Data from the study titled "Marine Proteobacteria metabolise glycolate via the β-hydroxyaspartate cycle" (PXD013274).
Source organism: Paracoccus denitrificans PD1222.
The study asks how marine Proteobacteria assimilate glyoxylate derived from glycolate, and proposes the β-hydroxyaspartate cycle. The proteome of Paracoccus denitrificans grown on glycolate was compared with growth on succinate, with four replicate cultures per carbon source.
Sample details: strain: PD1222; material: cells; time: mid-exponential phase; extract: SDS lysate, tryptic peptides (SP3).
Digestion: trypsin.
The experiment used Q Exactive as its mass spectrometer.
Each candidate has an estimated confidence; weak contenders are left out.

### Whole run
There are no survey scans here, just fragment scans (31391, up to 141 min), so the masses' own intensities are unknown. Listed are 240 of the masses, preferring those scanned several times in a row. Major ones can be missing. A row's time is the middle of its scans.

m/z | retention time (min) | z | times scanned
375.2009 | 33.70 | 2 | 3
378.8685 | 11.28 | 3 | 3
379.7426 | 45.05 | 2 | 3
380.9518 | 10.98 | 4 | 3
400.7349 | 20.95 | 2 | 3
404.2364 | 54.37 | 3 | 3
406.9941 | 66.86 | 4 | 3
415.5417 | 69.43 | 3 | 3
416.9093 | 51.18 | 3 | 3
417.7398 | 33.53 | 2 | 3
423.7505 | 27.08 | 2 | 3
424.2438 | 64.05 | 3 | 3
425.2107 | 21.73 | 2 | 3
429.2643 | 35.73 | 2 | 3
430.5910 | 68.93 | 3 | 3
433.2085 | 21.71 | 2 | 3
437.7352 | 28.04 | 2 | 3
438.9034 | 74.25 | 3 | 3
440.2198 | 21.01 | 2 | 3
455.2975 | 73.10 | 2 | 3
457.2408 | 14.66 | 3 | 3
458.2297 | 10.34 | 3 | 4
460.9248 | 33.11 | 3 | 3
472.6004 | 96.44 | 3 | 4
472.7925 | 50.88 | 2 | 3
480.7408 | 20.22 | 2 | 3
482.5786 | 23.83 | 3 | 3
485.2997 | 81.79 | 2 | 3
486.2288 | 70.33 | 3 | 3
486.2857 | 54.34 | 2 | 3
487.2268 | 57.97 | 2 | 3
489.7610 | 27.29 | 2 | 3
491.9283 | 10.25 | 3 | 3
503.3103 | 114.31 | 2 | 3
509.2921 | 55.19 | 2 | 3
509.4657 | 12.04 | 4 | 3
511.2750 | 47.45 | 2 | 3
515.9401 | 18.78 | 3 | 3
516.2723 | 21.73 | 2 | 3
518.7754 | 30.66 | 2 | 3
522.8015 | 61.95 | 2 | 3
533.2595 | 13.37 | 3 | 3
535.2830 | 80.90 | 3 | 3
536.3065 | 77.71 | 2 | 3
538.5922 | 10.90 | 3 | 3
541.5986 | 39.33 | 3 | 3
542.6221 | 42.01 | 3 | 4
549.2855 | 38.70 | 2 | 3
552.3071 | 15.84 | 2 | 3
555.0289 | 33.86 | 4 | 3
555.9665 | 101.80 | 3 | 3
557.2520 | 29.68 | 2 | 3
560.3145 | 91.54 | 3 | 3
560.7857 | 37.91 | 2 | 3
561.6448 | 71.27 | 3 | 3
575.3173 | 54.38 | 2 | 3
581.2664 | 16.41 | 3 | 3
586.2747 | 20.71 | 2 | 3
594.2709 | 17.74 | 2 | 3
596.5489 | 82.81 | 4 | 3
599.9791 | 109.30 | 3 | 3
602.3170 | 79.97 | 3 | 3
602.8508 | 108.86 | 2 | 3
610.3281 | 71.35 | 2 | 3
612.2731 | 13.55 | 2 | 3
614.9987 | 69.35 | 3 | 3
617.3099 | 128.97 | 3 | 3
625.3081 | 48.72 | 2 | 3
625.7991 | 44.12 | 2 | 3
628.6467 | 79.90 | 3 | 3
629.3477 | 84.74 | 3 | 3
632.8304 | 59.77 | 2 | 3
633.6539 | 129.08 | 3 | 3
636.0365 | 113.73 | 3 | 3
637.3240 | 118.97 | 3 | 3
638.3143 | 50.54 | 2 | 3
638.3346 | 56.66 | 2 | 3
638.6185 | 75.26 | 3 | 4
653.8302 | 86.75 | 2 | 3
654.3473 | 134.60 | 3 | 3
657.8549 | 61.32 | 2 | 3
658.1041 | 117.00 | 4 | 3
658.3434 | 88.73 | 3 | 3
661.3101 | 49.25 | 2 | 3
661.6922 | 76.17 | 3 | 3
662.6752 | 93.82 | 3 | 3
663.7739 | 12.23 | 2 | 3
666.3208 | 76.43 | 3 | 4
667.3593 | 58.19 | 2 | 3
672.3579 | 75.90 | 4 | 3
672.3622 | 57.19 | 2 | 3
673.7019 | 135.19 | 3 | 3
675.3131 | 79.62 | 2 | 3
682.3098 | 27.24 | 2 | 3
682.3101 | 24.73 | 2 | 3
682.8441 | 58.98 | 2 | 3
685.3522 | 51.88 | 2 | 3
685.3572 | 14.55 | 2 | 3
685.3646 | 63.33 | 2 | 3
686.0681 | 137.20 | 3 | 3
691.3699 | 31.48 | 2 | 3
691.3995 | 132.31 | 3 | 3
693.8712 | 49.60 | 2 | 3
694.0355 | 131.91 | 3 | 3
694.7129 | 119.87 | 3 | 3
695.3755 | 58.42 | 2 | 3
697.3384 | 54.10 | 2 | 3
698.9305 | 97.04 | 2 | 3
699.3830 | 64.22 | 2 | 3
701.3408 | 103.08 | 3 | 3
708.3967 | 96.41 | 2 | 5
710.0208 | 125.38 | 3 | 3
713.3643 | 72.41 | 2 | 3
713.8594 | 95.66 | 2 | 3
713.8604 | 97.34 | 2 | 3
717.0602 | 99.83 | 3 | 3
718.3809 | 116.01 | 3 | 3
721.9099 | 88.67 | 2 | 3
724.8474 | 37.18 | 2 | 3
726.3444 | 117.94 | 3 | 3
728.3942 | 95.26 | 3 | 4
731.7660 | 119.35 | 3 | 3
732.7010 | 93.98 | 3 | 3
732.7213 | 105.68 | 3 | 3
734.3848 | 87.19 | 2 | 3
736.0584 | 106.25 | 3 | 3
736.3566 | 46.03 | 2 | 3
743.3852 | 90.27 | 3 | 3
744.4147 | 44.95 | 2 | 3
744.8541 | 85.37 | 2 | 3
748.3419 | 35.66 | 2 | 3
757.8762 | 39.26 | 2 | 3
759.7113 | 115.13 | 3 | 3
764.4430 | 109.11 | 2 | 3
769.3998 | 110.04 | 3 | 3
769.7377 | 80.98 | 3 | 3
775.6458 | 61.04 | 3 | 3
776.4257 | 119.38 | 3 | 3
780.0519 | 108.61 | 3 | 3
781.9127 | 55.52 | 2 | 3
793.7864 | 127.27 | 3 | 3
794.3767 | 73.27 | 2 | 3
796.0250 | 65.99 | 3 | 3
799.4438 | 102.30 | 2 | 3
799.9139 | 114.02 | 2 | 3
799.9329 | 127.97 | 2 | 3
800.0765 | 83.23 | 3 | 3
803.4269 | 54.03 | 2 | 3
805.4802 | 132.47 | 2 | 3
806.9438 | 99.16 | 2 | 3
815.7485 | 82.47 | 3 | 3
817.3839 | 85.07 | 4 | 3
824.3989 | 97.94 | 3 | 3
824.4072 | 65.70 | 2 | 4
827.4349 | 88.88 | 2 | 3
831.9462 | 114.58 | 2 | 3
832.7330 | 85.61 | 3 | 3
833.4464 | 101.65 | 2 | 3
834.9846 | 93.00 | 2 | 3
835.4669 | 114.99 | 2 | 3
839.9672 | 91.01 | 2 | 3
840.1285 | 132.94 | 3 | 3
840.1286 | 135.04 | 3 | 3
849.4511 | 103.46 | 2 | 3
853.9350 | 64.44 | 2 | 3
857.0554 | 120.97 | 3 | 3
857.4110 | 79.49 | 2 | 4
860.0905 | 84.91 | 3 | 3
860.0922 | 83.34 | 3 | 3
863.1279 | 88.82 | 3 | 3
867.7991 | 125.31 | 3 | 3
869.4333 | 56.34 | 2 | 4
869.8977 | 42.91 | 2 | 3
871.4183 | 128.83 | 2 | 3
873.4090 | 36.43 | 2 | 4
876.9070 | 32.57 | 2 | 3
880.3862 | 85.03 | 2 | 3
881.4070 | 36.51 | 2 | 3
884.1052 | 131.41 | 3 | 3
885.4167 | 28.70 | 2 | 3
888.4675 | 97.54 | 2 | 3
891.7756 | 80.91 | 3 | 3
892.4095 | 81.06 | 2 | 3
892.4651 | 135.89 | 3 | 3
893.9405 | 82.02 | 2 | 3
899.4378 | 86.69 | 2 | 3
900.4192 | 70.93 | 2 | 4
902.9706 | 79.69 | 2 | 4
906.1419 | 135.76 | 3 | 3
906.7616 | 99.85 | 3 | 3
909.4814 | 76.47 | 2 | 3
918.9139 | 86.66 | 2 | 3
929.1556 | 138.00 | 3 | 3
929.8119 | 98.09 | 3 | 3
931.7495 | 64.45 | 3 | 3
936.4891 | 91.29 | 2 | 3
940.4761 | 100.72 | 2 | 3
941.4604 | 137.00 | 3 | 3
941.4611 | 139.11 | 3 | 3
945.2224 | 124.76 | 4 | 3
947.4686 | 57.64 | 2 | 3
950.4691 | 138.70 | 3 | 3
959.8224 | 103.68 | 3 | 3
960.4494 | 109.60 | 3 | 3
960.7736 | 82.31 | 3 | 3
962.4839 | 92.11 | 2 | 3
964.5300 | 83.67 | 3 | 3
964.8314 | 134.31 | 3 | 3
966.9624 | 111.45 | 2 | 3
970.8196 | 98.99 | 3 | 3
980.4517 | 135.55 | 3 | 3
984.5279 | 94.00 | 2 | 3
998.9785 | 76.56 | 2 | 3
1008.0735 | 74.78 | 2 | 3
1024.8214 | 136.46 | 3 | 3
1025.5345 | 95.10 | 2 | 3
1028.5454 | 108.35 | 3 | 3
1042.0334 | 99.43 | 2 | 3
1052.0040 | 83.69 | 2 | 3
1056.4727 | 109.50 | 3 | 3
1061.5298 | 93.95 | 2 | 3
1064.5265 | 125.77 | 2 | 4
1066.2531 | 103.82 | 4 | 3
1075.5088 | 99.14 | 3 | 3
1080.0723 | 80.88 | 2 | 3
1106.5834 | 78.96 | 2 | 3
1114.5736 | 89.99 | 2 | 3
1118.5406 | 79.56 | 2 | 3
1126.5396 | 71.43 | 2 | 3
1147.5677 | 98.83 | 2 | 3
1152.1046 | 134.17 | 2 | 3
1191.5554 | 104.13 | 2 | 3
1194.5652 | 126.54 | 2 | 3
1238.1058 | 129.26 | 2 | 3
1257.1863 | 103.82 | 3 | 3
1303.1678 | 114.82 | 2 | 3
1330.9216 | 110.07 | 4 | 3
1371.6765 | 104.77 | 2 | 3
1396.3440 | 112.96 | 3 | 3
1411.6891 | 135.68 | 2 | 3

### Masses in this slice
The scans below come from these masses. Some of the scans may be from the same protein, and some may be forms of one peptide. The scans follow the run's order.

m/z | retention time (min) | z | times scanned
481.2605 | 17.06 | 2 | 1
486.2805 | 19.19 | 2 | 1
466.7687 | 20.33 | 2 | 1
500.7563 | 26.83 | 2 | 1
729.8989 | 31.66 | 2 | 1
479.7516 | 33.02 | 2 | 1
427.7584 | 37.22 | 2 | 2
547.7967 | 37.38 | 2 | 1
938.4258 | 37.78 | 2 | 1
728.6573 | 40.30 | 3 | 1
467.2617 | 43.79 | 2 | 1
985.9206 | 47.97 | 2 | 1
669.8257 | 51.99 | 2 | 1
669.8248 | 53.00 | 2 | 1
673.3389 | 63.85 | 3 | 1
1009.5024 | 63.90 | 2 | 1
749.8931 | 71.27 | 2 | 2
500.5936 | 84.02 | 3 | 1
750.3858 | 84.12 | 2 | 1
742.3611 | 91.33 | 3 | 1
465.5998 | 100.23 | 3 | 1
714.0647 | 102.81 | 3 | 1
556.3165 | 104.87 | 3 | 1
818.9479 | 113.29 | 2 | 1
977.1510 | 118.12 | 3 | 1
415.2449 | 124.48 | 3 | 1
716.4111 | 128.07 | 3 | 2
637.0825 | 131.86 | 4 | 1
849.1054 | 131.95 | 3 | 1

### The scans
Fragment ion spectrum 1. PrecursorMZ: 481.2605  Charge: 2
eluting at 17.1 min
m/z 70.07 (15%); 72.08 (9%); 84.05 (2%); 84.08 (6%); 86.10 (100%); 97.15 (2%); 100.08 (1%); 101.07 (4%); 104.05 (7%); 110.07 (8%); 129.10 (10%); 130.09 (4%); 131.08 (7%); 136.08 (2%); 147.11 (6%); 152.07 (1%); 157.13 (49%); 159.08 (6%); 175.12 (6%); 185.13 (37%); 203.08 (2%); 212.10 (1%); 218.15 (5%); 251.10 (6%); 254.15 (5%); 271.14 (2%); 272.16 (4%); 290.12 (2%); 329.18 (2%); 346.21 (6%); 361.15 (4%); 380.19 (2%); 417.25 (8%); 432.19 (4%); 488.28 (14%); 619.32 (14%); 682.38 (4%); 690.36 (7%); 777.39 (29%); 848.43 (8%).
Fragment matches: {"147.11": "y1 +K", "218.15": "y2 +A", "346.21": "y3 +Q", "417.25": "y4 +A", "488.28": "y5 +A", "619.32": "y6 +M", "690.36": "y7 +A", "777.39": "y8 +S", "848.43": "y9 +A", "185.13": "b2 +LA", "272.16": "b3 +S", "129.10": "y1-H2O", "130.09": "y1-NH3", "329.18": "y3-NH3", "380.19": "y8-H2O 2+", "254.15": "b3-H2O", "157.13": "a2", "131.08": "internal-AS-CO", "159.08": "internal-AS", "203.08": "internal-AM", "271.14": "internal-AAQ", "290.12": "internal-SAM", "361.15": "internal-ASAM", "84.05": "imm. Q-NH3", "84.08": "imm. K-NH3", "86.10": "imm. L/I", "101.07": "imm. Q", "104.05": "imm. M"}
Possible peptides:
- LASAMAAQAK - 99%

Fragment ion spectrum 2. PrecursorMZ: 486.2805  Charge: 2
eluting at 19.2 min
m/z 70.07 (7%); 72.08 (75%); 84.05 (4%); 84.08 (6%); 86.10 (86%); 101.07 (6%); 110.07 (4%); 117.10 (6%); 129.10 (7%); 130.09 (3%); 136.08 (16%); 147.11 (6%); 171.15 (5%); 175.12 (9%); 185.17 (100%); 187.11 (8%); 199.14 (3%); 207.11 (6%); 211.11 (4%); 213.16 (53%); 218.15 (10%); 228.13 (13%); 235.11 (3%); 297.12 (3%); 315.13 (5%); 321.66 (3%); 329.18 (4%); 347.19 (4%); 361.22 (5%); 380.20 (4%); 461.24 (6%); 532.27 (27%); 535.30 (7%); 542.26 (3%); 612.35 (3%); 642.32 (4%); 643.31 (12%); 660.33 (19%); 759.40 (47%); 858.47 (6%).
Fragment matches: {"147.11": "y1 +K", "218.15": "y2 +A", "347.19": "y3 +E", "461.24": "y4 +N", "532.27": "y5 +A", "660.33": "y6 +Q", "759.40": "y7 +V", "380.20": "y7 2+", "858.47": "y8 +V", "213.16": "b2 +LV", "129.10": "y1-H2O", "130.09": "y1-NH3", "329.18": "y3-H2O", "642.32": "y6-H2O", "643.31": "y6-NH3", "321.66": "y6-H2O 2+", "185.17": "a2", "171.15": "internal-VV-CO", "199.14": "internal-VV", "228.13": "internal-VQ", "297.12": "internal-ANE-H2O", "315.13": "internal-ANE", "72.08": "imm. V", "84.05": "imm. E-H2O", "84.08": "imm. K-NH3", "86.10": "imm. L/I", "101.07": "imm. Q"}
Possible peptides:
- LVVQANEAK - 99%

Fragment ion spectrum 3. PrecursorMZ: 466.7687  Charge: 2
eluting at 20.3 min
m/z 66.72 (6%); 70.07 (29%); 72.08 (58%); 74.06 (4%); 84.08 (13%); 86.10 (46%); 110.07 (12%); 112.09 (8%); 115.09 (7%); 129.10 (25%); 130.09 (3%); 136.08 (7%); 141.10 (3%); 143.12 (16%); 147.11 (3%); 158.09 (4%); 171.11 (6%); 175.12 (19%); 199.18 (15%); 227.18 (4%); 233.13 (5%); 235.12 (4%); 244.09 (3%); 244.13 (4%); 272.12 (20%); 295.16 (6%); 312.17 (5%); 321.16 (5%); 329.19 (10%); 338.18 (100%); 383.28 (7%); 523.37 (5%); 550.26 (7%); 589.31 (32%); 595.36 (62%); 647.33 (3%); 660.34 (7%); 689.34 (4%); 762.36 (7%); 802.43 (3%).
Fragment matches: {"175.12": "y1 +R", "338.18": "y2 +Y", "550.26": "y4 +PD", "227.18": "b2 +LI", "383.28": "b3 +R", "595.36": "b5 +PD", "158.09": "y1-NH3", "321.16": "y2-NH3", "689.34": "y5-NH3", "802.43": "y6-NH3", "199.18": "a2", "70.07": "imm. P", "86.10": "imm. L/I", "112.09": "imm. R-NH3", "136.08": "imm. Y"}
Possible peptides:
- LIRPDYR - 95%
Further peaks fit a co-eluting peptide: GDVAPYPGR, charge 2, m/z 466.24; its peaks: b3 272.12, y3 329.19, y5 589.31, y6 660.34

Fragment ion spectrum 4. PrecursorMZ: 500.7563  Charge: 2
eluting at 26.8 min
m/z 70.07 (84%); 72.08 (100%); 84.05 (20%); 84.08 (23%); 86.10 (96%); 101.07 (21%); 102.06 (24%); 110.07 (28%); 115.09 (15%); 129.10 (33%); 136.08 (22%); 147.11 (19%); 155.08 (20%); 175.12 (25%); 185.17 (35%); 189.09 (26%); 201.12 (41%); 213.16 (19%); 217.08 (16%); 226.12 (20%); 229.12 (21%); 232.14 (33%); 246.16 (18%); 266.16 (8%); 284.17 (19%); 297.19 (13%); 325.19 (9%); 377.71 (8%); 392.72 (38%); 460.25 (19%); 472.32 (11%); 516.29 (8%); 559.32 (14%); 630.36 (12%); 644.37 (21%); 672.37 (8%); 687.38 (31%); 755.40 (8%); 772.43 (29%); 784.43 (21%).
Fragment matches: {"175.12": "y1 +R", "232.14": "y2 +G", "460.25": "y4 +LD", "559.32": "y5 +V", "630.36": "y6 +A", "687.38": "y7 +G", "784.43": "y8 +P", "392.72": "y8 2+", "217.08": "b2 +SE", "189.09": "a2", "155.08": "internal-PG", "185.17": "internal-VL-CO", "201.12": "internal-LD-CO", "213.16": "internal-VL", "226.12": "internal-PGA", "229.12": "internal-LD", "325.19": "internal-PGAV", "70.07": "imm. P", "72.08": "imm. V", "84.05": "imm. E-H2O", "86.10": "imm. L/I", "102.06": "imm. E"}
Possible peptides:
- SEPGAVLDGR - 99%

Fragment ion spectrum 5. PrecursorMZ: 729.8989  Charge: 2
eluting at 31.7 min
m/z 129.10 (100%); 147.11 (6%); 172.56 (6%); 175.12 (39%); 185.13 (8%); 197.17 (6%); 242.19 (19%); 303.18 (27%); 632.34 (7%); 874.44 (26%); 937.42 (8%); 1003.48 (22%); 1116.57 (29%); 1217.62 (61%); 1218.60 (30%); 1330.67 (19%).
Fragment matches: {"175.12": "y1 +R", "303.18": "y2 +Q", "632.34": "y5 +SLE", "874.44": "y7 +NQ", "1003.48": "y8 +E", "1116.57": "y9 +L", "1217.62": "y10 +T", "242.19": "b2 +KL"}
Possible peptides:
- KLTLENQSLEQR - 99%

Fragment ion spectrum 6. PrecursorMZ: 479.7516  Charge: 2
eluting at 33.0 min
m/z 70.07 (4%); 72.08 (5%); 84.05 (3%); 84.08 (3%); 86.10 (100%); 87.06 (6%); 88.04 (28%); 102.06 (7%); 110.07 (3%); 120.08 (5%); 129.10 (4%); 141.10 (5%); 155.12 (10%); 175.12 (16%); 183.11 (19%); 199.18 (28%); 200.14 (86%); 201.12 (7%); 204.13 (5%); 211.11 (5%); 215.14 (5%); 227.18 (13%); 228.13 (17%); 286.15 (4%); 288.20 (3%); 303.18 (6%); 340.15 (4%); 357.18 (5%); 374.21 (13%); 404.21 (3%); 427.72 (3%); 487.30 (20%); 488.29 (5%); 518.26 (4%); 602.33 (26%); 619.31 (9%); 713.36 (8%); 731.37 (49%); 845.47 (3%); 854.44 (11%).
Fragment matches: {"175.12": "y1 +R", "303.18": "y2 +Q", "374.21": "y3 +A", "487.30": "y4 +L", "602.33": "y5 +D", "731.37": "y6 +E", "228.13": "b2 +NL", "357.18": "b3 +E", "286.15": "y2-NH3", "713.36": "y6-H2O", "211.11": "b2-NH3", "340.15": "b3-NH3", "87.06": "a1", "200.14": "a2", "84.05": "imm. E-H2O", "86.10": "imm. L/I", "88.04": "imm. D", "102.06": "imm. E"}
Possible peptides:
- NLEDLAQR - 99%
Further peaks fit a co-eluting peptide: LLITNAEGK, charge 2, m/z 479.78; its peaks: y2 204.13, b2 227.18, y4 404.21, y5 518.26, y6 619.31, y8 845.47

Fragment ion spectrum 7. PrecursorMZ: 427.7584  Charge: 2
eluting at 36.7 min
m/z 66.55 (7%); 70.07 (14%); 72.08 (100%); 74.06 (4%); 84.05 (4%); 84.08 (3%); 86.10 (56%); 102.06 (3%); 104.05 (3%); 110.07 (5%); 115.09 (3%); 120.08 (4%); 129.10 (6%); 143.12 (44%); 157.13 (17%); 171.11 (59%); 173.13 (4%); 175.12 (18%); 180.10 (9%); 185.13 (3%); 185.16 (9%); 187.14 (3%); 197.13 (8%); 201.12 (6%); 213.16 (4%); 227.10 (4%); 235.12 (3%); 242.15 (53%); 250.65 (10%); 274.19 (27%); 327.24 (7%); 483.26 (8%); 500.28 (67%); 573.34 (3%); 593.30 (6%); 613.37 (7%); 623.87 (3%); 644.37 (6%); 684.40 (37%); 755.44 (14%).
Fragment matches: {"175.12": "y1 +R", "274.19": "y2 +V", "500.28": "y4 +PE", "250.65": "y4 2+", "613.37": "y5 +I", "684.40": "y6 +A", "755.44": "y7 +A", "171.11": "b2 +VA", "242.15": "b3 +A", "483.26": "y4-NH3", "143.12": "a2", "157.13": "internal-AI-CO", "185.13": "internal-AI", "227.10": "internal-PE", "70.07": "imm. P", "72.08": "imm. V", "84.05": "imm. E-H2O", "86.10": "imm. L/I", "102.06": "imm. E"}
Possible peptides:
- VAAIPEVR - 99%

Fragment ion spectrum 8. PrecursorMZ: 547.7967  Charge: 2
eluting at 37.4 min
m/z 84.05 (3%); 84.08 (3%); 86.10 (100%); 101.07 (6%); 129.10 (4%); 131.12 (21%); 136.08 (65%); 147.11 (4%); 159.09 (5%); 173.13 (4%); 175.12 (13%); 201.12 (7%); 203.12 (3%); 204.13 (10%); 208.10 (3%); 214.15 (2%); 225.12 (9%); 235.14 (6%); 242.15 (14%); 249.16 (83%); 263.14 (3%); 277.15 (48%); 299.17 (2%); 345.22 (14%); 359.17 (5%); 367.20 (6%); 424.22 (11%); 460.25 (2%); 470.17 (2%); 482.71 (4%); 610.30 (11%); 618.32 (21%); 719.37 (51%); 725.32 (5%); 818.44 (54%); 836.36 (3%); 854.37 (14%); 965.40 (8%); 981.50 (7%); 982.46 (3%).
Fragment matches: {"175.12": "y1 +R", "345.22": "y3 +AV", "460.25": "y4 +D", "618.32": "y6 +AS", "719.37": "y7 +T", "818.44": "y8 +V", "981.50": "y9 +Y", "277.15": "b2 +LY", "249.16": "a2", "173.13": "internal-VT-CO", "201.12": "internal-VT", "235.14": "internal-YV-CO", "263.14": "internal-YV", "86.10": "imm. L/I", "136.08": "imm. Y"}
Possible peptides:
- LYVTASDAVR - 99%
Further peaks fit a co-eluting peptide: LQEDWGYGK, charge 2, m/z 548.26; its peaks: y1 147.11, y2 204.13, b2 242.15, y3 367.20, y4 424.22, y5 610.30, y6 725.32, y7 854.37

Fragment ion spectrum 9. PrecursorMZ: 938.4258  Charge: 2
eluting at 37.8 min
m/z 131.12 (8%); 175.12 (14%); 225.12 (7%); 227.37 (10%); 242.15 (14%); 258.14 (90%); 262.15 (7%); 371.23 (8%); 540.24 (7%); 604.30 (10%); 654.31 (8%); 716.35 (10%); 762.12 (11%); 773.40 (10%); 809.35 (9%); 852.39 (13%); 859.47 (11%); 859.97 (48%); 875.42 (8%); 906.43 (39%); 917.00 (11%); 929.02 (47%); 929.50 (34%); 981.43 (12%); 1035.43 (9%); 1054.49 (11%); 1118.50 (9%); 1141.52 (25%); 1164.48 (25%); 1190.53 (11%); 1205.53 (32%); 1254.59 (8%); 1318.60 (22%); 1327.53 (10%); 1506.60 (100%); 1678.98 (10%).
Fragment matches: {"175.12": "y1 +R", "852.39": "y7", "981.43": "y8 +E", "1118.50": "y9 +H", "1205.53": "y10 +S", "1318.60": "y11 +L", "716.35": "y12 2+ +L", "1054.49": "y9-CH4SO", "1141.52": "y10-CH4SO", "540.24": "b6-H2O", "654.31": "b7-NH3", "906.43": "prec-CH4SO 2+"}
Possible peptides:
- GANSDLLSHETATEM[Oxidation]QR - 90%

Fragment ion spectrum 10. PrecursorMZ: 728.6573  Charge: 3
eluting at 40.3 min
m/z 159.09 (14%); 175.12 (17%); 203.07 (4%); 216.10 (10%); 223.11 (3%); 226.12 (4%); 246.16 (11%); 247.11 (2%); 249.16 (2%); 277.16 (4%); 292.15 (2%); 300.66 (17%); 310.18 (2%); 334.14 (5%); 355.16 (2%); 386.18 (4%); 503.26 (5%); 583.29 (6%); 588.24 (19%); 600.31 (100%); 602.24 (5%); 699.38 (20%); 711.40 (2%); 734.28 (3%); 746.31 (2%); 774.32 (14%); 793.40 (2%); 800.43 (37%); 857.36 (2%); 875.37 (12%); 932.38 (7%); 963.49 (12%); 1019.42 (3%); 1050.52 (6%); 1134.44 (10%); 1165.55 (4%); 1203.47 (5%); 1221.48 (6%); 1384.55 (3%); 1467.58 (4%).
Fragment matches: {"175.12": "y1 +R", "246.16": "y2 +A", "503.26": "y4 +QE", "600.31": "y5 +P", "300.66": "y5 2+", "699.38": "y6 +V", "800.43": "y7 +T", "963.49": "y8 +Y", "1050.52": "y9 +S", "1165.55": "y10 +D", "583.29": "y10 2+", "386.18": "b4", "588.24": "b6 +SD", "774.32": "b7 +W", "875.37": "b8 +T", "932.38": "b9 +G", "1019.42": "b10 +S", "1134.44": "b11 +D", "1221.48": "b12 +S", "1384.55": "b13 +Y", "292.15": "y5-NH3 2+", "857.36": "b8-H2O", "1203.47": "b12-H2O", "602.24": "b12-H2O 2+", "1467.58": "b14-H2O", "203.07": "internal-DS", "226.12": "internal-PQ", "355.16": "internal-PQE", "159.09": "imm. W"}
Possible peptides:
- GRGDSDWTGSDSYTVPQEAR - 99%

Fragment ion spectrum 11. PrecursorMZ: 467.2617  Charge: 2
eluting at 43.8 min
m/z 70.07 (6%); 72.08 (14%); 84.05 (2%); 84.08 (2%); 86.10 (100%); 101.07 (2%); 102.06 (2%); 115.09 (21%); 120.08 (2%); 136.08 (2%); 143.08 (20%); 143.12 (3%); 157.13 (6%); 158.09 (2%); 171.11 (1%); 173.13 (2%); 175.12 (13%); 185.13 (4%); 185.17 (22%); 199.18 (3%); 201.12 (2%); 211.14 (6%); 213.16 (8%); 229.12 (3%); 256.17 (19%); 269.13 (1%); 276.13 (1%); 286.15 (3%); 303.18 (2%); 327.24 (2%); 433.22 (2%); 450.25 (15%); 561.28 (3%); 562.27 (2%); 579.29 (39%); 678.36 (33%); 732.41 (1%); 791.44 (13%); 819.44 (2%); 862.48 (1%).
Fragment matches: {"175.12": "y1 +R", "303.18": "y2 +Q", "450.25": "y3 +F", "579.29": "y4 +E", "678.36": "y5 +V", "791.44": "y6 +L", "862.48": "y7 +A", "143.08": "b2 +AA", "256.17": "b3 +L", "158.09": "y1-NH3", "286.15": "y2-NH3", "433.22": "y3-NH3", "561.28": "y4-H2O", "562.27": "y4-NH3", "115.09": "a2", "157.13": "internal-AL-CO", "185.13": "internal-AL", "185.17": "internal-LV-CO", "201.12": "internal-VE-CO", "213.16": "internal-LV", "229.12": "internal-VE", "276.13": "internal-FQ", "72.08": "imm. V", "84.05": "imm. E-H2O", "86.10": "imm. L/I", "101.07": "imm. Q", "102.06": "imm. E", "120.08": "imm. F"}
Possible peptides:
- AALVEFQR - 99%

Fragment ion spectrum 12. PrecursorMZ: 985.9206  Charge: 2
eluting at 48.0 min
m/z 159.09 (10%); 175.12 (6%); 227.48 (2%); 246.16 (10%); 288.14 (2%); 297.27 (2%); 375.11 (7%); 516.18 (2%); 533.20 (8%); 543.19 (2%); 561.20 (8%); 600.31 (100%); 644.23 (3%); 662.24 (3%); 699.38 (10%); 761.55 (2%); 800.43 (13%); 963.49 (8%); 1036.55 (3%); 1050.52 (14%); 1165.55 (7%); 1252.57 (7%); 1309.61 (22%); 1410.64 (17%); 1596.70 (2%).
Against scan 10, the neutral mass is about 213.12 Da lighter. Shared peaks include scan 10's y1, y2, y5, y6, y7, y8, y9 and y10. Shifted by that mass: that scan's b6 to 375.11 (b4 here), b7 to 561.20 (b5 here), b8 to 662.24 (b6 here).
Fragment matches: {"175.12": "y1 +R", "246.16": "y2 +A", "600.31": "y5 +PQE", "699.38": "y6 +V", "800.43": "y7 +T", "963.49": "y8 +Y", "1050.52": "y9 +S", "1165.55": "y10 +D", "1252.57": "y11 +S", "1309.61": "y12 +G", "1410.64": "y13 +T", "1596.70": "y14 +W", "375.11": "b4", "561.20": "b5 +W", "662.24": "b6 +T", "543.19": "b5-H2O", "644.23": "b6-H2O", "533.20": "a5", "288.14": "internal-WT", "159.09": "imm. W"}
Possible peptides:
- GDSDWTGSDSYTVPQEAR - 99%

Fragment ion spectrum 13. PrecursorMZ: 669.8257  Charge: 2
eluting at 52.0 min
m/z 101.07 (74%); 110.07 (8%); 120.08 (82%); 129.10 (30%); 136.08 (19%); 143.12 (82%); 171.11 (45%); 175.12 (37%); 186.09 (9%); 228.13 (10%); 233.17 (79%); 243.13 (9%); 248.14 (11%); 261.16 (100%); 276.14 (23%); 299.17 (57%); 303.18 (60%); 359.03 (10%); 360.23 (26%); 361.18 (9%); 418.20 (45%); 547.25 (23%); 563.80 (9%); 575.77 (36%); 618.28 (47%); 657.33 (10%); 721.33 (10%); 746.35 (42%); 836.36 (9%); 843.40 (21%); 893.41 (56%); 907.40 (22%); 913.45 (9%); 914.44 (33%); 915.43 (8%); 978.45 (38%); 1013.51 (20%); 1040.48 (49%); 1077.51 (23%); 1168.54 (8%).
Fragment matches: {"175.12": "y1 +R", "303.18": "y3 +GA", "418.20": "y4 +D", "547.25": "y5 +E", "618.28": "y6 +A", "746.35": "y7 +Q", "893.41": "y8 +F", "1040.48": "y9 +F", "1168.54": "y10 +Q", "171.11": "b2 +AV", "299.17": "b3 +Q", "575.77": "y10-H2O 2+", "143.12": "a2", "228.13": "internal-VQ", "248.14": "internal-QF-CO", "276.14": "internal-QF", "101.07": "imm. Q", "120.08": "imm. F"}
Possible peptides:
- AVQFFQAEDGAR - 99%

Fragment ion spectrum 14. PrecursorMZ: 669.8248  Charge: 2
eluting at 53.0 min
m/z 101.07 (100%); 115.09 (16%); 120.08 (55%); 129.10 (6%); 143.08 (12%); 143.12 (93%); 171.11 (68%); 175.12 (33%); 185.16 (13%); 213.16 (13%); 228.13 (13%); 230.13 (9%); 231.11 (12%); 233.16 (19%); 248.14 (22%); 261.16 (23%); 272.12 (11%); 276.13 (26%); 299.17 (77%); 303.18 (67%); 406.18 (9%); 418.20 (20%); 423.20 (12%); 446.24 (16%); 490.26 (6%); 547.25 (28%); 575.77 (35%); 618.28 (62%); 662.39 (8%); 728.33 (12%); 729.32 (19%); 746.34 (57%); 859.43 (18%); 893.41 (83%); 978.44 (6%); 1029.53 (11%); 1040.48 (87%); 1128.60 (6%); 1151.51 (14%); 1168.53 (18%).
Same precursor as scan 13. The peaks in common include scan 13's y3, y4, y5, y6, y7, y8, y9 and y10.
Fragment matches: {"175.12": "y1 +R", "303.18": "y3 +GA", "418.20": "y4 +D", "547.25": "y5 +E", "618.28": "y6 +A", "746.34": "y7 +Q", "893.41": "y8 +F", "1040.48": "y9 +F", "1168.53": "y10 +Q", "171.11": "b2 +AV", "299.17": "b3 +Q", "446.24": "b4 +F", "728.33": "y7-H2O", "729.32": "y7-NH3", "1151.51": "y10-NH3", "575.77": "y10-H2O 2+", "143.12": "a2", "228.13": "internal-VQ", "248.14": "internal-QF-CO", "276.13": "internal-QF", "423.20": "internal-QFF", "101.07": "imm. Q", "120.08": "imm. F"}
Possible peptides:
- AVQFFQAEDGAR - 99%

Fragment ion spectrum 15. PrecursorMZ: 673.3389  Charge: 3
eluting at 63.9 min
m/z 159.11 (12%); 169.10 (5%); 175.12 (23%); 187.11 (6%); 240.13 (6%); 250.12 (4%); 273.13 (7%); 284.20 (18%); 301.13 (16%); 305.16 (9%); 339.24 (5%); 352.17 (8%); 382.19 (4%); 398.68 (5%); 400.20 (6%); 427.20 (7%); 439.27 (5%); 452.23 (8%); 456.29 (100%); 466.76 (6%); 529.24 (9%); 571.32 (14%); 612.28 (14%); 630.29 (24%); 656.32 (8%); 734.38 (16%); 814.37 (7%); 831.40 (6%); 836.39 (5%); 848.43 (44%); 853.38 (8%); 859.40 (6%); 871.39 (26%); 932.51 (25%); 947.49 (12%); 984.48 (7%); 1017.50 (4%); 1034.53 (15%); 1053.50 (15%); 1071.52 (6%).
Fragment matches: {"175.12": "y1 +R", "456.29": "y4 +PAL", "571.32": "y5 +D", "734.38": "y6 +Y", "848.43": "y7 +N", "947.49": "y8 +V", "1034.53": "y9 +S", "301.13": "b2 +HY", "400.20": "b3 +V", "529.24": "b4 +E", "630.29": "b5 +T", "814.37": "b7 +PS", "871.39": "b8 +G", "984.48": "b9 +L", "1071.52": "b10 +S", "439.27": "y4-NH3", "831.40": "y7-NH3", "1017.50": "y9-NH3", "382.19": "b3-H2O", "612.28": "b5-H2O", "398.68": "b7-H2O 2+", "853.38": "b8-H2O", "427.20": "b8-H2O 2+", "1053.50": "b10-H2O", "273.13": "a2", "159.11": "internal-SV-CO", "169.10": "internal-PA", "187.11": "internal-SV"}
Possible peptides:
- HYVETPSGLSVNYDPALR - 99%

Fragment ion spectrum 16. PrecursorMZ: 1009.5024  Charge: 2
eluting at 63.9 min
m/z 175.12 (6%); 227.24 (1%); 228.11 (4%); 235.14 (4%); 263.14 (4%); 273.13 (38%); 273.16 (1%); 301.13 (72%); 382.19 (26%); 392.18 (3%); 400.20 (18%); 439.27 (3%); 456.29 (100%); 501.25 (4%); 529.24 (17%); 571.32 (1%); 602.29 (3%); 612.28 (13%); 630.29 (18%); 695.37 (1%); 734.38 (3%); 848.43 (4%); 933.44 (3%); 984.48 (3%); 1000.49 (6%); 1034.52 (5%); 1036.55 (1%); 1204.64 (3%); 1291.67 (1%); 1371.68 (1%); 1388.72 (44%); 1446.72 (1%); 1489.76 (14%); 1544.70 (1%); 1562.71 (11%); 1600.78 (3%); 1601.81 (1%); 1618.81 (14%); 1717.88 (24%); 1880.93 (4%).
Same neutral mass as scan 15, in a different charge state and at about the same time. The peaks in common include scan 15's b5, b9, y1, y4, y5, y6, y7 and y9.
Fragment matches: {"175.12": "y1 +R", "456.29": "y4 +PAL", "571.32": "y5 +D", "734.38": "y6 +Y", "848.43": "y7 +N", "1034.52": "y9 +SV", "1204.64": "y11 +GL", "1291.67": "y12 +S", "1388.72": "y13 +P", "1489.76": "y14 +T", "1618.81": "y15 +E", "1717.88": "y16 +V", "1880.93": "y17 +Y", "301.13": "b2 +HY", "400.20": "b3 +V", "529.24": "b4 +E", "630.29": "b5 +T", "984.48": "b9", "1562.71": "b14", "439.27": "y4-NH3", "1371.68": "y13-NH3", "382.19": "b3-H2O", "612.28": "b5-H2O", "1544.70": "b14-H2O", "273.13": "a2", "501.25": "a4", "602.29": "a5", "1000.49": "prec-H2O 2+", "235.14": "internal-YV-CO", "263.14": "internal-YV", "392.18": "internal-YVE"}
Possible peptides:
- HYVETPSGLSVNYDPALR - 99%

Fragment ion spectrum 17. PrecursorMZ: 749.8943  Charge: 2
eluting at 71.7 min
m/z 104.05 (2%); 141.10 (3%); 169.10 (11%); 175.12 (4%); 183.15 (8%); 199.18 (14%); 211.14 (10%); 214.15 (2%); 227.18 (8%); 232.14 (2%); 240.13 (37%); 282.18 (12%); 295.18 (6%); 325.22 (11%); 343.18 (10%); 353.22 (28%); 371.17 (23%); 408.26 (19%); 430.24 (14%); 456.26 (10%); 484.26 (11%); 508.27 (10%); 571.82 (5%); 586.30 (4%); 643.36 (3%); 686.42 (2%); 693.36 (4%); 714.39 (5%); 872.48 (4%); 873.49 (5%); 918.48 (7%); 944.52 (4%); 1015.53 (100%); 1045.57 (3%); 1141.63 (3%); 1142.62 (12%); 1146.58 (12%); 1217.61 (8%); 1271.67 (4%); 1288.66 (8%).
Fragment matches: {"175.12": "y1 +R", "430.24": "y4 +PAS", "643.36": "y6 +NV", "714.39": "y7 +A", "918.48": "y9 +GF", "1015.53": "y10 +P", "508.27": "y10 2+", "1146.58": "y11 +M", "1217.61": "y12 +A", "1288.66": "y13 +A", "693.36": "y14 2+ +P", "211.14": "b2 +LP", "282.18": "b3 +A", "353.22": "b4 +A", "484.26": "b5 +M", "183.15": "a2", "325.22": "a4", "456.26": "a5", "141.10": "internal-PA-CO", "169.10": "internal-PA", "240.13": "internal-PAA", "371.17": "internal-PAAM", "586.30": "internal-PGFANV", "104.05": "imm. M"}
Possible peptides:
- LPAAMPGFANVPASR - 99%

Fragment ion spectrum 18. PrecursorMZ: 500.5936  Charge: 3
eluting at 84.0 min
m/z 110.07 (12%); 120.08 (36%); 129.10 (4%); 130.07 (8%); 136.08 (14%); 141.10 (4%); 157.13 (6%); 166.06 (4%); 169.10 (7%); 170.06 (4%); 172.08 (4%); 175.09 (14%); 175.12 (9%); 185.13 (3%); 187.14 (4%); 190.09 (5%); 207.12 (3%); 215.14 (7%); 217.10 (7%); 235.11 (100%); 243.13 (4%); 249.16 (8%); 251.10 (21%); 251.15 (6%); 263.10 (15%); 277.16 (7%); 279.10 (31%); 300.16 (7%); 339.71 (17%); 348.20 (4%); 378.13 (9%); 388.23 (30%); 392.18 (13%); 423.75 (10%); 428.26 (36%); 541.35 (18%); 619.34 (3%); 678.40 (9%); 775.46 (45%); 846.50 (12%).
Fragment matches: {"175.12": "y1 +R", "428.26": "y4 +PGV", "541.35": "y5 +L", "678.40": "y6 +H", "339.71": "y6 2+", "775.46": "y7 +P", "388.23": "y7 2+", "846.50": "y8 +A", "423.75": "y8 2+", "619.34": "y11 2+ +DYL", "263.10": "b2 +DF", "378.13": "b3 +D", "235.11": "a2", "141.10": "internal-AP-CO", "157.13": "internal-LA-CO", "169.10": "internal-AP", "185.13": "internal-LA", "249.16": "internal-YL-CO", "251.10": "internal-DY-CO", "251.15": "internal-HL", "277.16": "internal-YL", "279.10": "internal-DY", "348.20": "internal-PHL", "392.18": "internal-DYL", "110.07": "imm. H", "120.08": "imm. F", "136.08": "imm. Y"}
Possible peptides:
- DFDYLAPHLPGVR - 99%

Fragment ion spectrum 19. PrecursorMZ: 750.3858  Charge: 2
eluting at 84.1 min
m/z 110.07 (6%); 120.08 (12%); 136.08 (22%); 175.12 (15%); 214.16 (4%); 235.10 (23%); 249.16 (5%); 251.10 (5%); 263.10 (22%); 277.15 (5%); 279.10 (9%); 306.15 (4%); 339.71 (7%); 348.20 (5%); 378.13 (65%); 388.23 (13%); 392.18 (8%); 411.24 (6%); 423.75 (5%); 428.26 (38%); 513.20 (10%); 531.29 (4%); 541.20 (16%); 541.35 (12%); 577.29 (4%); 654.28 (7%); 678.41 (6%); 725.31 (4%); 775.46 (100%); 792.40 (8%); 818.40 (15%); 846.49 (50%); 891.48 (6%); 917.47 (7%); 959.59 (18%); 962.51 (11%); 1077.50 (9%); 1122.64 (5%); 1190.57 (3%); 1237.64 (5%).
Same neutral mass as scan 18, in a different charge state and at about the same time. The peaks in common include scan 18's y4, y5, y6, y6 2+, y7, y7 2+, y8 and y8 2+.
Fragment matches: {"175.12": "y1 +R", "428.26": "y4 +PGV", "541.35": "y5 +L", "678.41": "y6 +H", "339.71": "y6 2+", "775.46": "y7 +P", "388.23": "y7 2+", "846.49": "y8 +A", "423.75": "y8 2+", "959.59": "y9 +L", "1122.64": "y10 +Y", "263.10": "b2 +DF", "378.13": "b3 +D", "541.20": "b4 +Y", "654.28": "b5 +L", "725.31": "b6 +A", "411.24": "y4-NH3", "235.10": "a2", "513.20": "a4", "249.16": "internal-YL-CO", "251.10": "internal-DY-CO", "277.15": "internal-YL", "279.10": "internal-DY", "348.20": "internal-PHL", "392.18": "internal-DYL", "110.07": "imm. H", "120.08": "imm. F", "136.08": "imm. Y"}
Possible peptides:
- DFDYLAPHLPGVR - 99%
Further peaks fit a co-eluting peptide: AAAAHEAGLVAVIC[Carbamidomethyl]VGETEVQR, charge 3, m/z 751.06; its peaks: y4 531.29, b9 792.40, y7 818.40, y8 917.47, b11 962.51, y9 1077.50

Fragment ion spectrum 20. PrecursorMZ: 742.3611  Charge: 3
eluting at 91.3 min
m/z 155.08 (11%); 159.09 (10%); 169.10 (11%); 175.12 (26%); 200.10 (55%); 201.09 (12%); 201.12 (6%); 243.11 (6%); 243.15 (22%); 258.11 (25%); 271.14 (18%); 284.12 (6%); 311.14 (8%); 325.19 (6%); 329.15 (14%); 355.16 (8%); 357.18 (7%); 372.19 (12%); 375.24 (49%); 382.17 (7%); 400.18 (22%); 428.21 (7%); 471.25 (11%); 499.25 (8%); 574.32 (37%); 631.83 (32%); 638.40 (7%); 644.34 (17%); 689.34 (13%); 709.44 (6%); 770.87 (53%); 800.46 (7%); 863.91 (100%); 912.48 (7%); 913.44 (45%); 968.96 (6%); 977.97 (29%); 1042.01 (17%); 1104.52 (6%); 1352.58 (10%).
Fragment matches: {"175.12": "y1 +R", "375.24": "y3 +SL", "644.34": "y6 +PGD", "574.32": "y10 2+", "631.83": "y11 2+ +D", "689.34": "y12 2+ +D", "770.87": "y13 2+ +Y", "863.91": "y14 2+ +W", "913.44": "y15 2+ +V", "977.97": "y16 2+ +E", "1042.01": "y18 2+ +GA", "200.10": "b3 +AAG", "271.14": "b4 +A", "400.18": "b5 +E", "499.25": "b6 +V", "968.96": "y16-H2O 2+", "382.17": "b5-H2O", "243.15": "a4", "372.19": "a5", "471.25": "a6", "155.08": "internal-PG", "201.09": "internal-AE", "201.12": "internal-SL", "258.11": "internal-GAE", "329.15": "internal-AGAE", "357.18": "internal-GAEV", "159.09": "imm. W"}
Possible peptides:
- AAGAEVWYDDFSLRPGDSLR - 99%

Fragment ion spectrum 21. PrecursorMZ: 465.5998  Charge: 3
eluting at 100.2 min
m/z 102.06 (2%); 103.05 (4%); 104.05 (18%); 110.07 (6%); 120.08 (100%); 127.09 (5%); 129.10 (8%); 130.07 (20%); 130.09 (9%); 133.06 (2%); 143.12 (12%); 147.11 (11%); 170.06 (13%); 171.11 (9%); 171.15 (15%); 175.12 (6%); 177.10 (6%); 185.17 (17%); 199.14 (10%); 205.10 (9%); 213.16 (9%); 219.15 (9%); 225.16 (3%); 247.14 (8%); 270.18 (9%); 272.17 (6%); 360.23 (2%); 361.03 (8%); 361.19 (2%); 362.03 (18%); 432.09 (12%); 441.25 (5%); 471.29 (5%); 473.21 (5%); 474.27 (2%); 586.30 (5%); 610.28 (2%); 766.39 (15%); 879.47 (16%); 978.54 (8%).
Fragment matches: {"147.11": "y1 +K", "441.25": "y3 +FF", "766.39": "y6 +STH", "879.47": "y7 +L", "978.54": "y8 +V", "205.10": "b2 +FG", "129.10": "y1-H2O", "130.09": "y1-NH3", "177.10": "a2", "143.12": "internal-GI-CO", "171.11": "internal-GI", "171.15": "internal-VV-CO", "185.17": "internal-IV-CO", "199.14": "internal-VV", "213.16": "internal-IV", "270.18": "internal-GIV", "473.21": "internal-STHF", "110.07": "imm. H", "120.08": "imm. F"}
Possible peptides:
- FGIVVLSTHFFK - 99%

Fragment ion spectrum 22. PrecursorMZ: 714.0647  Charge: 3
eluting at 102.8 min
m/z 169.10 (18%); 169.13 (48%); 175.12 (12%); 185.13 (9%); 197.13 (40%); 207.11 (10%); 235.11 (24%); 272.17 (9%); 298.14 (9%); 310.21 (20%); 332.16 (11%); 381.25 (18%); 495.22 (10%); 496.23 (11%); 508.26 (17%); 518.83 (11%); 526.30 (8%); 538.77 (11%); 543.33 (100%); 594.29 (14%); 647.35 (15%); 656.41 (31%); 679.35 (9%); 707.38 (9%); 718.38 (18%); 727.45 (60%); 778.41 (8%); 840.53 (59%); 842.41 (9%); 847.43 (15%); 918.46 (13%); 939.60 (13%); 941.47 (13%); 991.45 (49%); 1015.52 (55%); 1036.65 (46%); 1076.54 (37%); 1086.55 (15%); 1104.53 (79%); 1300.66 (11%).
Fragment matches: {"175.12": "y1 +R", "543.33": "y5", "272.17": "y5 2+", "656.41": "y6 +L", "727.45": "y7 +A", "840.53": "y8 +L", "939.60": "y9 +V", "1036.65": "y10 +P", "518.83": "y10 2+", "185.13": "b2 +LA", "991.45": "b9", "496.23": "b9 2+", "1104.53": "b10 +L", "1300.66": "b12 +PV", "707.38": "b13 2+ +L", "526.30": "y5-NH3", "1076.54": "a10", "169.13": "internal-PV-CO", "197.13": "internal-PV", "310.21": "internal-LPV", "381.25": "internal-PVLA"}
Possible peptides:
- LAYRDEGEGLPVLALPGLTR - 90%
Further peaks fit a co-eluting peptide: YALPAYYVIAPAEASSNLAR, charge 3, m/z 714.04; its peaks: b2 235.11, y6 647.35, b6 679.35, y7 718.38, b7 842.41, y8 847.43, y9 918.46, y10 1015.52, y11 1086.55

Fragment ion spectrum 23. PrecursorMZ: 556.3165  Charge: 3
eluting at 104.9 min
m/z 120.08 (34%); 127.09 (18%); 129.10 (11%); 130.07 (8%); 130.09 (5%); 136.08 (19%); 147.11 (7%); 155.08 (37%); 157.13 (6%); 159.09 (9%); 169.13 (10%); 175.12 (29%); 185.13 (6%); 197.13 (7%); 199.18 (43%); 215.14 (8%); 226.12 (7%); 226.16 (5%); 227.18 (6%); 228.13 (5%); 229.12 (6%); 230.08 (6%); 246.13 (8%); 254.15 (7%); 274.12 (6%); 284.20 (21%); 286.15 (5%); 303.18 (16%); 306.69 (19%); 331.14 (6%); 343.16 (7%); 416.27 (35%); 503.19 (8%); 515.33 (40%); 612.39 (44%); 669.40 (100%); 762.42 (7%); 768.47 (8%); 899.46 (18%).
Fragment matches: {"175.12": "y1 +R", "303.18": "y2 +Q", "416.27": "y3 +L", "515.33": "y4 +V", "612.39": "y5 +P", "306.69": "y5 2+", "669.40": "y6 +G", "768.47": "y7 +V", "227.18": "b2 +LL", "284.20": "b3 +G", "899.46": "b8", "286.15": "y2-NH3", "199.18": "a2", "127.09": "internal-GP-CO", "155.08": "internal-GP", "169.13": "internal-PV-CO", "197.13": "internal-PV", "228.13": "internal-LN", "230.08": "internal-ND", "246.13": "internal-LC[Carbamidomethyl]-CO", "254.15": "internal-VGP", "274.12": "internal-LC[Carbamidomethyl]", "331.14": "internal-GLC[Carbamidomethyl]", "343.16": "internal-LND", "503.19": "internal-C[Carbamidomethyl]LND"}
Possible peptides:
- LLGLC[Carbamidomethyl]LNDVGPVLQR - 99%

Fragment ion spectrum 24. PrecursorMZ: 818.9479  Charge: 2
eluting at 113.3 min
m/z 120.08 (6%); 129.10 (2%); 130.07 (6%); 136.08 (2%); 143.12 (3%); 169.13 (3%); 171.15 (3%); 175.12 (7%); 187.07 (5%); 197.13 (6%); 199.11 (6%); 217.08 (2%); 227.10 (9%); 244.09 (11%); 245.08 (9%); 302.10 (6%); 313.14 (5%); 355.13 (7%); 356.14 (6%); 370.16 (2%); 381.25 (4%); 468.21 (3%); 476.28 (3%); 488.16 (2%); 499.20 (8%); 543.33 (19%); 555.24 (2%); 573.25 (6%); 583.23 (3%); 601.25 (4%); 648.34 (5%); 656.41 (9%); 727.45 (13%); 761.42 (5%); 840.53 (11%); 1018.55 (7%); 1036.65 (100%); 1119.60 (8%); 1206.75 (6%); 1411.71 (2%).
Relative to scan 22, this peptide measures about 503.29 Da lighter. The peaks in common include that scan's y1, y5, y6, y7, y8 and y10. Shifted by that mass: scan 22's b9 to 488.16 (b5 here), b10 to 601.25 (b6 here).
Fragment matches: {"175.12": "y1 +R", "543.33": "y5", "656.41": "y6 +L", "727.45": "y7 +A", "840.53": "y8 +L", "1036.65": "y10 +PV", "1206.75": "y12 +GL", "245.08": "b2 +DE", "302.10": "b3 +G", "488.16": "b5 +EG", "601.25": "b6 +L", "583.23": "b6-H2O", "217.08": "a2", "573.25": "a6", "169.13": "internal-PV-CO", "187.07": "internal-EG", "197.13": "internal-PV", "244.09": "internal-GEG", "381.25": "internal-PVLA"}
Possible peptides:
- DEGEGLPVLALPGLTR - 99%

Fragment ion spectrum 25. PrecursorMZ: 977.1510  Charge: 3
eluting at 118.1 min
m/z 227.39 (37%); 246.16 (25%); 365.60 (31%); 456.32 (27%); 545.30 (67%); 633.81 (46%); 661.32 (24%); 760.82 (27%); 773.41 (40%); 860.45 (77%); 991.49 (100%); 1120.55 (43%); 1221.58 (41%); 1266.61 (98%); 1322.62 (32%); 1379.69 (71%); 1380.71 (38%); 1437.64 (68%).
Fragment matches: {"246.16": "y2 +AR", "545.30": "y5 +EAV", "773.41": "y7 +ID", "860.45": "y8 +S", "991.49": "y9 +M", "1120.55": "y10 +E", "1221.58": "y11 +T", "1322.62": "y12 +T", "1437.64": "y13 +D", "1266.61": "b12", "633.81": "b12 2+", "1379.69": "b13 +L"}
Possible peptides:
- DVAPMRPAEDALLLDTTEMSIDEAVAR - 90%

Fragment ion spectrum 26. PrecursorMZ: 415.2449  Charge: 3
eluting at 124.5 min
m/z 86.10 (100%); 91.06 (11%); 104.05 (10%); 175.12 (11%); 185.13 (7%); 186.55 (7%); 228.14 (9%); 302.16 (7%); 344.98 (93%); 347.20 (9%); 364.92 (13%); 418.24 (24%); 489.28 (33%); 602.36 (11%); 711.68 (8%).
Fragment matches: {"175.12": "y1 +R", "347.20": "y3 +TA", "418.24": "y4 +A", "489.28": "y5 +A", "602.36": "y6 +L", "228.14": "b3 +GGI", "185.13": "internal-LA", "302.16": "internal-IGM", "86.10": "imm. L/I", "104.05": "imm. M"}
Possible peptides:
- GGIIGMLLAATAR - 99%

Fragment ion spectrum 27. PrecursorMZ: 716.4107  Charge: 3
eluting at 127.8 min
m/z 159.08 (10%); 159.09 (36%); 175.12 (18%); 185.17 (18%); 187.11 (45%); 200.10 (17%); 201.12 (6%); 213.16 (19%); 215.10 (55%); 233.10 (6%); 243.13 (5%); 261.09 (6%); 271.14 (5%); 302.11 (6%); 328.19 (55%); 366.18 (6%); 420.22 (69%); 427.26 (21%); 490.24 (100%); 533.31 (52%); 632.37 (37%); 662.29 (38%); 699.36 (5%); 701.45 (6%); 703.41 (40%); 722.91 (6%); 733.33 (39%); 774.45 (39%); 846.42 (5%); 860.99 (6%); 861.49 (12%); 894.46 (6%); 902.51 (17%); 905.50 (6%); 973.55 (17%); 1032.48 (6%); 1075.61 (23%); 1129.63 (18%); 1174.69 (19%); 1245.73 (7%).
Fragment matches: {"175.12": "y1 +R", "420.22": "y4 +GTS", "533.31": "y5 +L", "632.37": "y6 +V", "703.41": "y7 +A", "774.45": "y8 +A", "902.51": "y9 +Q", "973.55": "y10 +A", "1129.63": "y12 +GV", "860.99": "y17 2+", "215.10": "b2 +DV", "328.19": "b3 +L", "427.26": "b4 +V", "1075.61": "b10", "1174.69": "b11 +V", "1245.73": "b12 +A", "722.91": "b14 2+ +QA", "187.11": "a2", "185.17": "internal-VL-CO", "200.10": "internal-AQ", "213.16": "internal-VL", "271.14": "internal-AQA", "366.18": "internal-LDH", "861.49": "y17 2+ 13C"}
Possible peptides:
- DVLVLLDHLGVAQAAVLGTSR - 99%
Further peaks fit a co-eluting peptide: SAIDETVTLWDALAGDPSMR, charge 3, m/z 716.68; its peaks: b2 159.08, y4 490.24, y6 662.29, y7 733.33, y8 846.42, y10 1032.48

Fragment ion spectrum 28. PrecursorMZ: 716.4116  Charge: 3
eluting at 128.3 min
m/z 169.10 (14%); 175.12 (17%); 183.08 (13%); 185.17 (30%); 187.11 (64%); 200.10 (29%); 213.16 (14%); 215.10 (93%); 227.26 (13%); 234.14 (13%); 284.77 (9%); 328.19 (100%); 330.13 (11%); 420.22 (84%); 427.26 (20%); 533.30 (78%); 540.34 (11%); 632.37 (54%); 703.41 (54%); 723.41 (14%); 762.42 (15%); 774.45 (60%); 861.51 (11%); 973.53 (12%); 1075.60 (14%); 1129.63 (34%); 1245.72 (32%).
Same precursor as scan 27. The peaks in common include scan 27's b12, y1, y4, y5, y6, y7, y8 and y12.
Fragment matches: {"175.12": "y1 +R", "420.22": "y4 +GTS", "533.30": "y5 +L", "632.37": "y6 +V", "703.41": "y7 +A", "774.45": "y8 +A", "1129.63": "y12", "215.10": "b2 +DV", "328.19": "b3 +L", "427.26": "b4 +V", "540.34": "b5 +L", "1075.60": "b10", "1245.72": "b12 +VA", "187.11": "a2", "185.17": "internal-VL-CO", "200.10": "internal-AQ", "213.16": "internal-VL"}
Possible peptides:
- DVLVLLDHLGVAQAAVLGTSR - 99%

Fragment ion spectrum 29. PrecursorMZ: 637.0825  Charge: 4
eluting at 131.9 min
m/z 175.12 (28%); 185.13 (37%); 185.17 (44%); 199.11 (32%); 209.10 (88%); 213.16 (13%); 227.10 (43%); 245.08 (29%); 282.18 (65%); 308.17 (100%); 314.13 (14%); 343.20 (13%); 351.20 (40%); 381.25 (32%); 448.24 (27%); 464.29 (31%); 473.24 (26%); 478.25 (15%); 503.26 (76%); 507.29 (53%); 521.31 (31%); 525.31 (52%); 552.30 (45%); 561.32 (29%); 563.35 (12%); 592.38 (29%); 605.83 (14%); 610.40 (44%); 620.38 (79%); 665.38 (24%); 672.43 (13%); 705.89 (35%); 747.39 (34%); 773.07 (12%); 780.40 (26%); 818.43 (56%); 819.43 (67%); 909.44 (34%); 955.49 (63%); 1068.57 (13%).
Fragment matches: {"175.12": "y1 +R", "448.24": "y4 +AAM", "561.32": "y5 +L", "747.39": "y6 +W", "818.43": "y7 +A", "955.49": "y8 +H", "478.25": "y8 2+", "1068.57": "y9 +I", "605.83": "y11 2+ +AA", "705.89": "y13 2+ +SL", "209.10": "b2 +AH", "308.17": "b3 +V", "552.30": "b5 +PF", "665.38": "b6 +L", "780.40": "b7 +D", "909.44": "b8 +E", "185.13": "internal-LA", "199.11": "internal-EP-CO", "227.10": "internal-EP", "245.08": "internal-DE", "314.13": "internal-PES", "343.20": "internal-SLAA", "473.24": "internal-PFLD"}
Possible peptides:
- AHVPFLDEPESLAAIHAWLAAMR - 99%

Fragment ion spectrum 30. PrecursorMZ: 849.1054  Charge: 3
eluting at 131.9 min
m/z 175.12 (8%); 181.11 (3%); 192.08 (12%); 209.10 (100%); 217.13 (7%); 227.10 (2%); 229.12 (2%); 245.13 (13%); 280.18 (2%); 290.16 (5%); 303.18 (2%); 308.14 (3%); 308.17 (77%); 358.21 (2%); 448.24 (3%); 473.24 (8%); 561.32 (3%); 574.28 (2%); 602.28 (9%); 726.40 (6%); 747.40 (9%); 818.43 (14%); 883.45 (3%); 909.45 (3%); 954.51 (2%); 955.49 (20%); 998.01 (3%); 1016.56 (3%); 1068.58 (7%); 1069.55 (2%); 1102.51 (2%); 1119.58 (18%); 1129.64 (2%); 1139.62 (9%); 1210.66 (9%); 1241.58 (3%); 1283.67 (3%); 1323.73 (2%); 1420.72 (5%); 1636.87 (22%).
The same neutral mass as scan 29, at another charge and at about the same time. Shared peaks include scan 29's b8, y1, y4, y5, y6, y7, y8 and y9.
Fragment matches: {"175.12": "y1 +R", "448.24": "y4 +AAM", "561.32": "y5 +L", "747.40": "y6 +W", "818.43": "y7 +A", "955.49": "y8 +H", "1068.58": "y9 +I", "1139.62": "y10 +A", "1210.66": "y11 +A", "1323.73": "y12 +L", "1636.87": "y15 +PES", "883.45": "y16 2+ +E", "1119.58": "y20 2+", "209.10": "b2 +AH", "308.17": "b3 +V", "909.45": "b8", "290.16": "b3-H2O", "181.11": "a2", "280.18": "a3", "217.13": "internal-PF-CO", "227.10": "internal-EP", "229.12": "internal-LD", "245.13": "internal-PF", "358.21": "internal-PFL", "473.24": "internal-PFLD", "602.28": "internal-PFLDE"}
Possible peptides:
- AHVPFLDEPESLAAIHAWLAAMR - 99%

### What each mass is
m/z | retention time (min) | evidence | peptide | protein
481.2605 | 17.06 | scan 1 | LASAMAAQAK | Pden_0113
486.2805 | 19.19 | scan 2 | LVVQANEAK | Pden_0113
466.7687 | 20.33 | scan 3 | LIRPDYR | Hydrolase or acyltransferase (A1B2K5)
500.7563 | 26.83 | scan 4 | SEPGAVLDGR | cmk
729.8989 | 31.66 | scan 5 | KLTLENQSLEQR | Pden_0113
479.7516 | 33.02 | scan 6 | NLEDLAQR | Hydrolase or acyltransferase (A1B2K5)
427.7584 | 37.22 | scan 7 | VAAIPEVR | cmk
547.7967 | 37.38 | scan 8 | LYVTASDAVR | cmk
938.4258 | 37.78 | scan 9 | GANSDLLSHETATEM[Oxidation]QR | Hydrolase or acyltransferase (A1B2K5)
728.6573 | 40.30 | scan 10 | GRGDSDWTGSDSYTVPQEAR | Hydrolase or acyltransferase (A1B2K5)
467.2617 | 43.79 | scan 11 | AALVEFQR | cmk
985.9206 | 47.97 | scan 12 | GDSDWTGSDSYTVPQEAR | Hydrolase or acyltransferase (A1B2K5)
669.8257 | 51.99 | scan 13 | AVQFFQAEDGAR | Hydrolase or acyltransferase (A1B2K5)
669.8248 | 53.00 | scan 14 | AVQFFQAEDGAR | Hydrolase or acyltransferase (A1B2K5)
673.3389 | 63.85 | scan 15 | HYVETPSGLSVNYDPALR | Hydrolase or acyltransferase (A1B2K5)
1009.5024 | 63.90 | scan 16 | HYVETPSGLSVNYDPALR | Hydrolase or acyltransferase (A1B2K5)
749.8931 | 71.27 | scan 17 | LPAAMPGFANVPASR | Hydrolase or acyltransferase (A1B2K5)
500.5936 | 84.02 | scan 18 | DFDYLAPHLPGVR | Hydrolase or acyltransferase (A1B2K5)
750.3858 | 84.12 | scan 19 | DFDYLAPHLPGVR | Hydrolase or acyltransferase (A1B2K5)
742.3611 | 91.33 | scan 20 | AAGAEVWYDDFSLRPGDSLR | Pden_0113
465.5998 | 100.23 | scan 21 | FGIVVLSTHFFK | Pden_0113
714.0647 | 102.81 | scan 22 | LAYRDEGEGLPVLALPGLTR | Hydrolase or acyltransferase (A1B2K5)
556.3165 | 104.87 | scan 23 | LLGLC[Carbamidomethyl]LNDVGPVLQR | Hydrolase or acyltransferase (A1B2K5)
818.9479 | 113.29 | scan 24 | DEGEGLPVLALPGLTR | Hydrolase or acyltransferase (A1B2K5)
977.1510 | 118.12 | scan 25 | DVAPMRPAEDALLLDTTEMSIDEAVAR | cmk
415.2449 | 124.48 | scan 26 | GGIIGMLLAATAR | Hydrolase or acyltransferase (A1B2K5)
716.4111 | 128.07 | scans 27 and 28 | DVLVLLDHLGVAQAAVLGTSR | Hydrolase or acyltransferase (A1B2K5)
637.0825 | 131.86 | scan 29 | AHVPFLDEPESLAAIHAWLAAMR | Hydrolase or acyltransferase (A1B2K5)
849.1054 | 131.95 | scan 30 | AHVPFLDEPESLAAIHAWLAAMR | Hydrolase or acyltransferase (A1B2K5)

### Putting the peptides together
- Scans 1, 2, 5, 20 and 21: 5 peptides of NAD(+) hydrolase PdTIR (Pden_0113, A1AY86). These scans cover residues 36-45, 91-99, 129-140, 190-209 and 221-232 of its 299 residues.
- Scans 3, 6, 9, 10, 12, 13, 14, 15, 16, 17, 18, 19, 22, 23, 24, 26, 27, 28, 29 and 30: 15 peptides of Hydrolase or acyltransferase (Pden_1652, A1B2K5). These scans cover residues 2-33, 37-110, 113-127, 145-167, 175-192, 223-239 and 253-275 of its 275 residues.
- Scans 4, 7, 8, 11 and 25: 5 peptides of Cytidylate kinase (cmk, A1B8K6). These scans cover residues 76-91, 96-105, 119-128 and 158-184 of its 194 residues.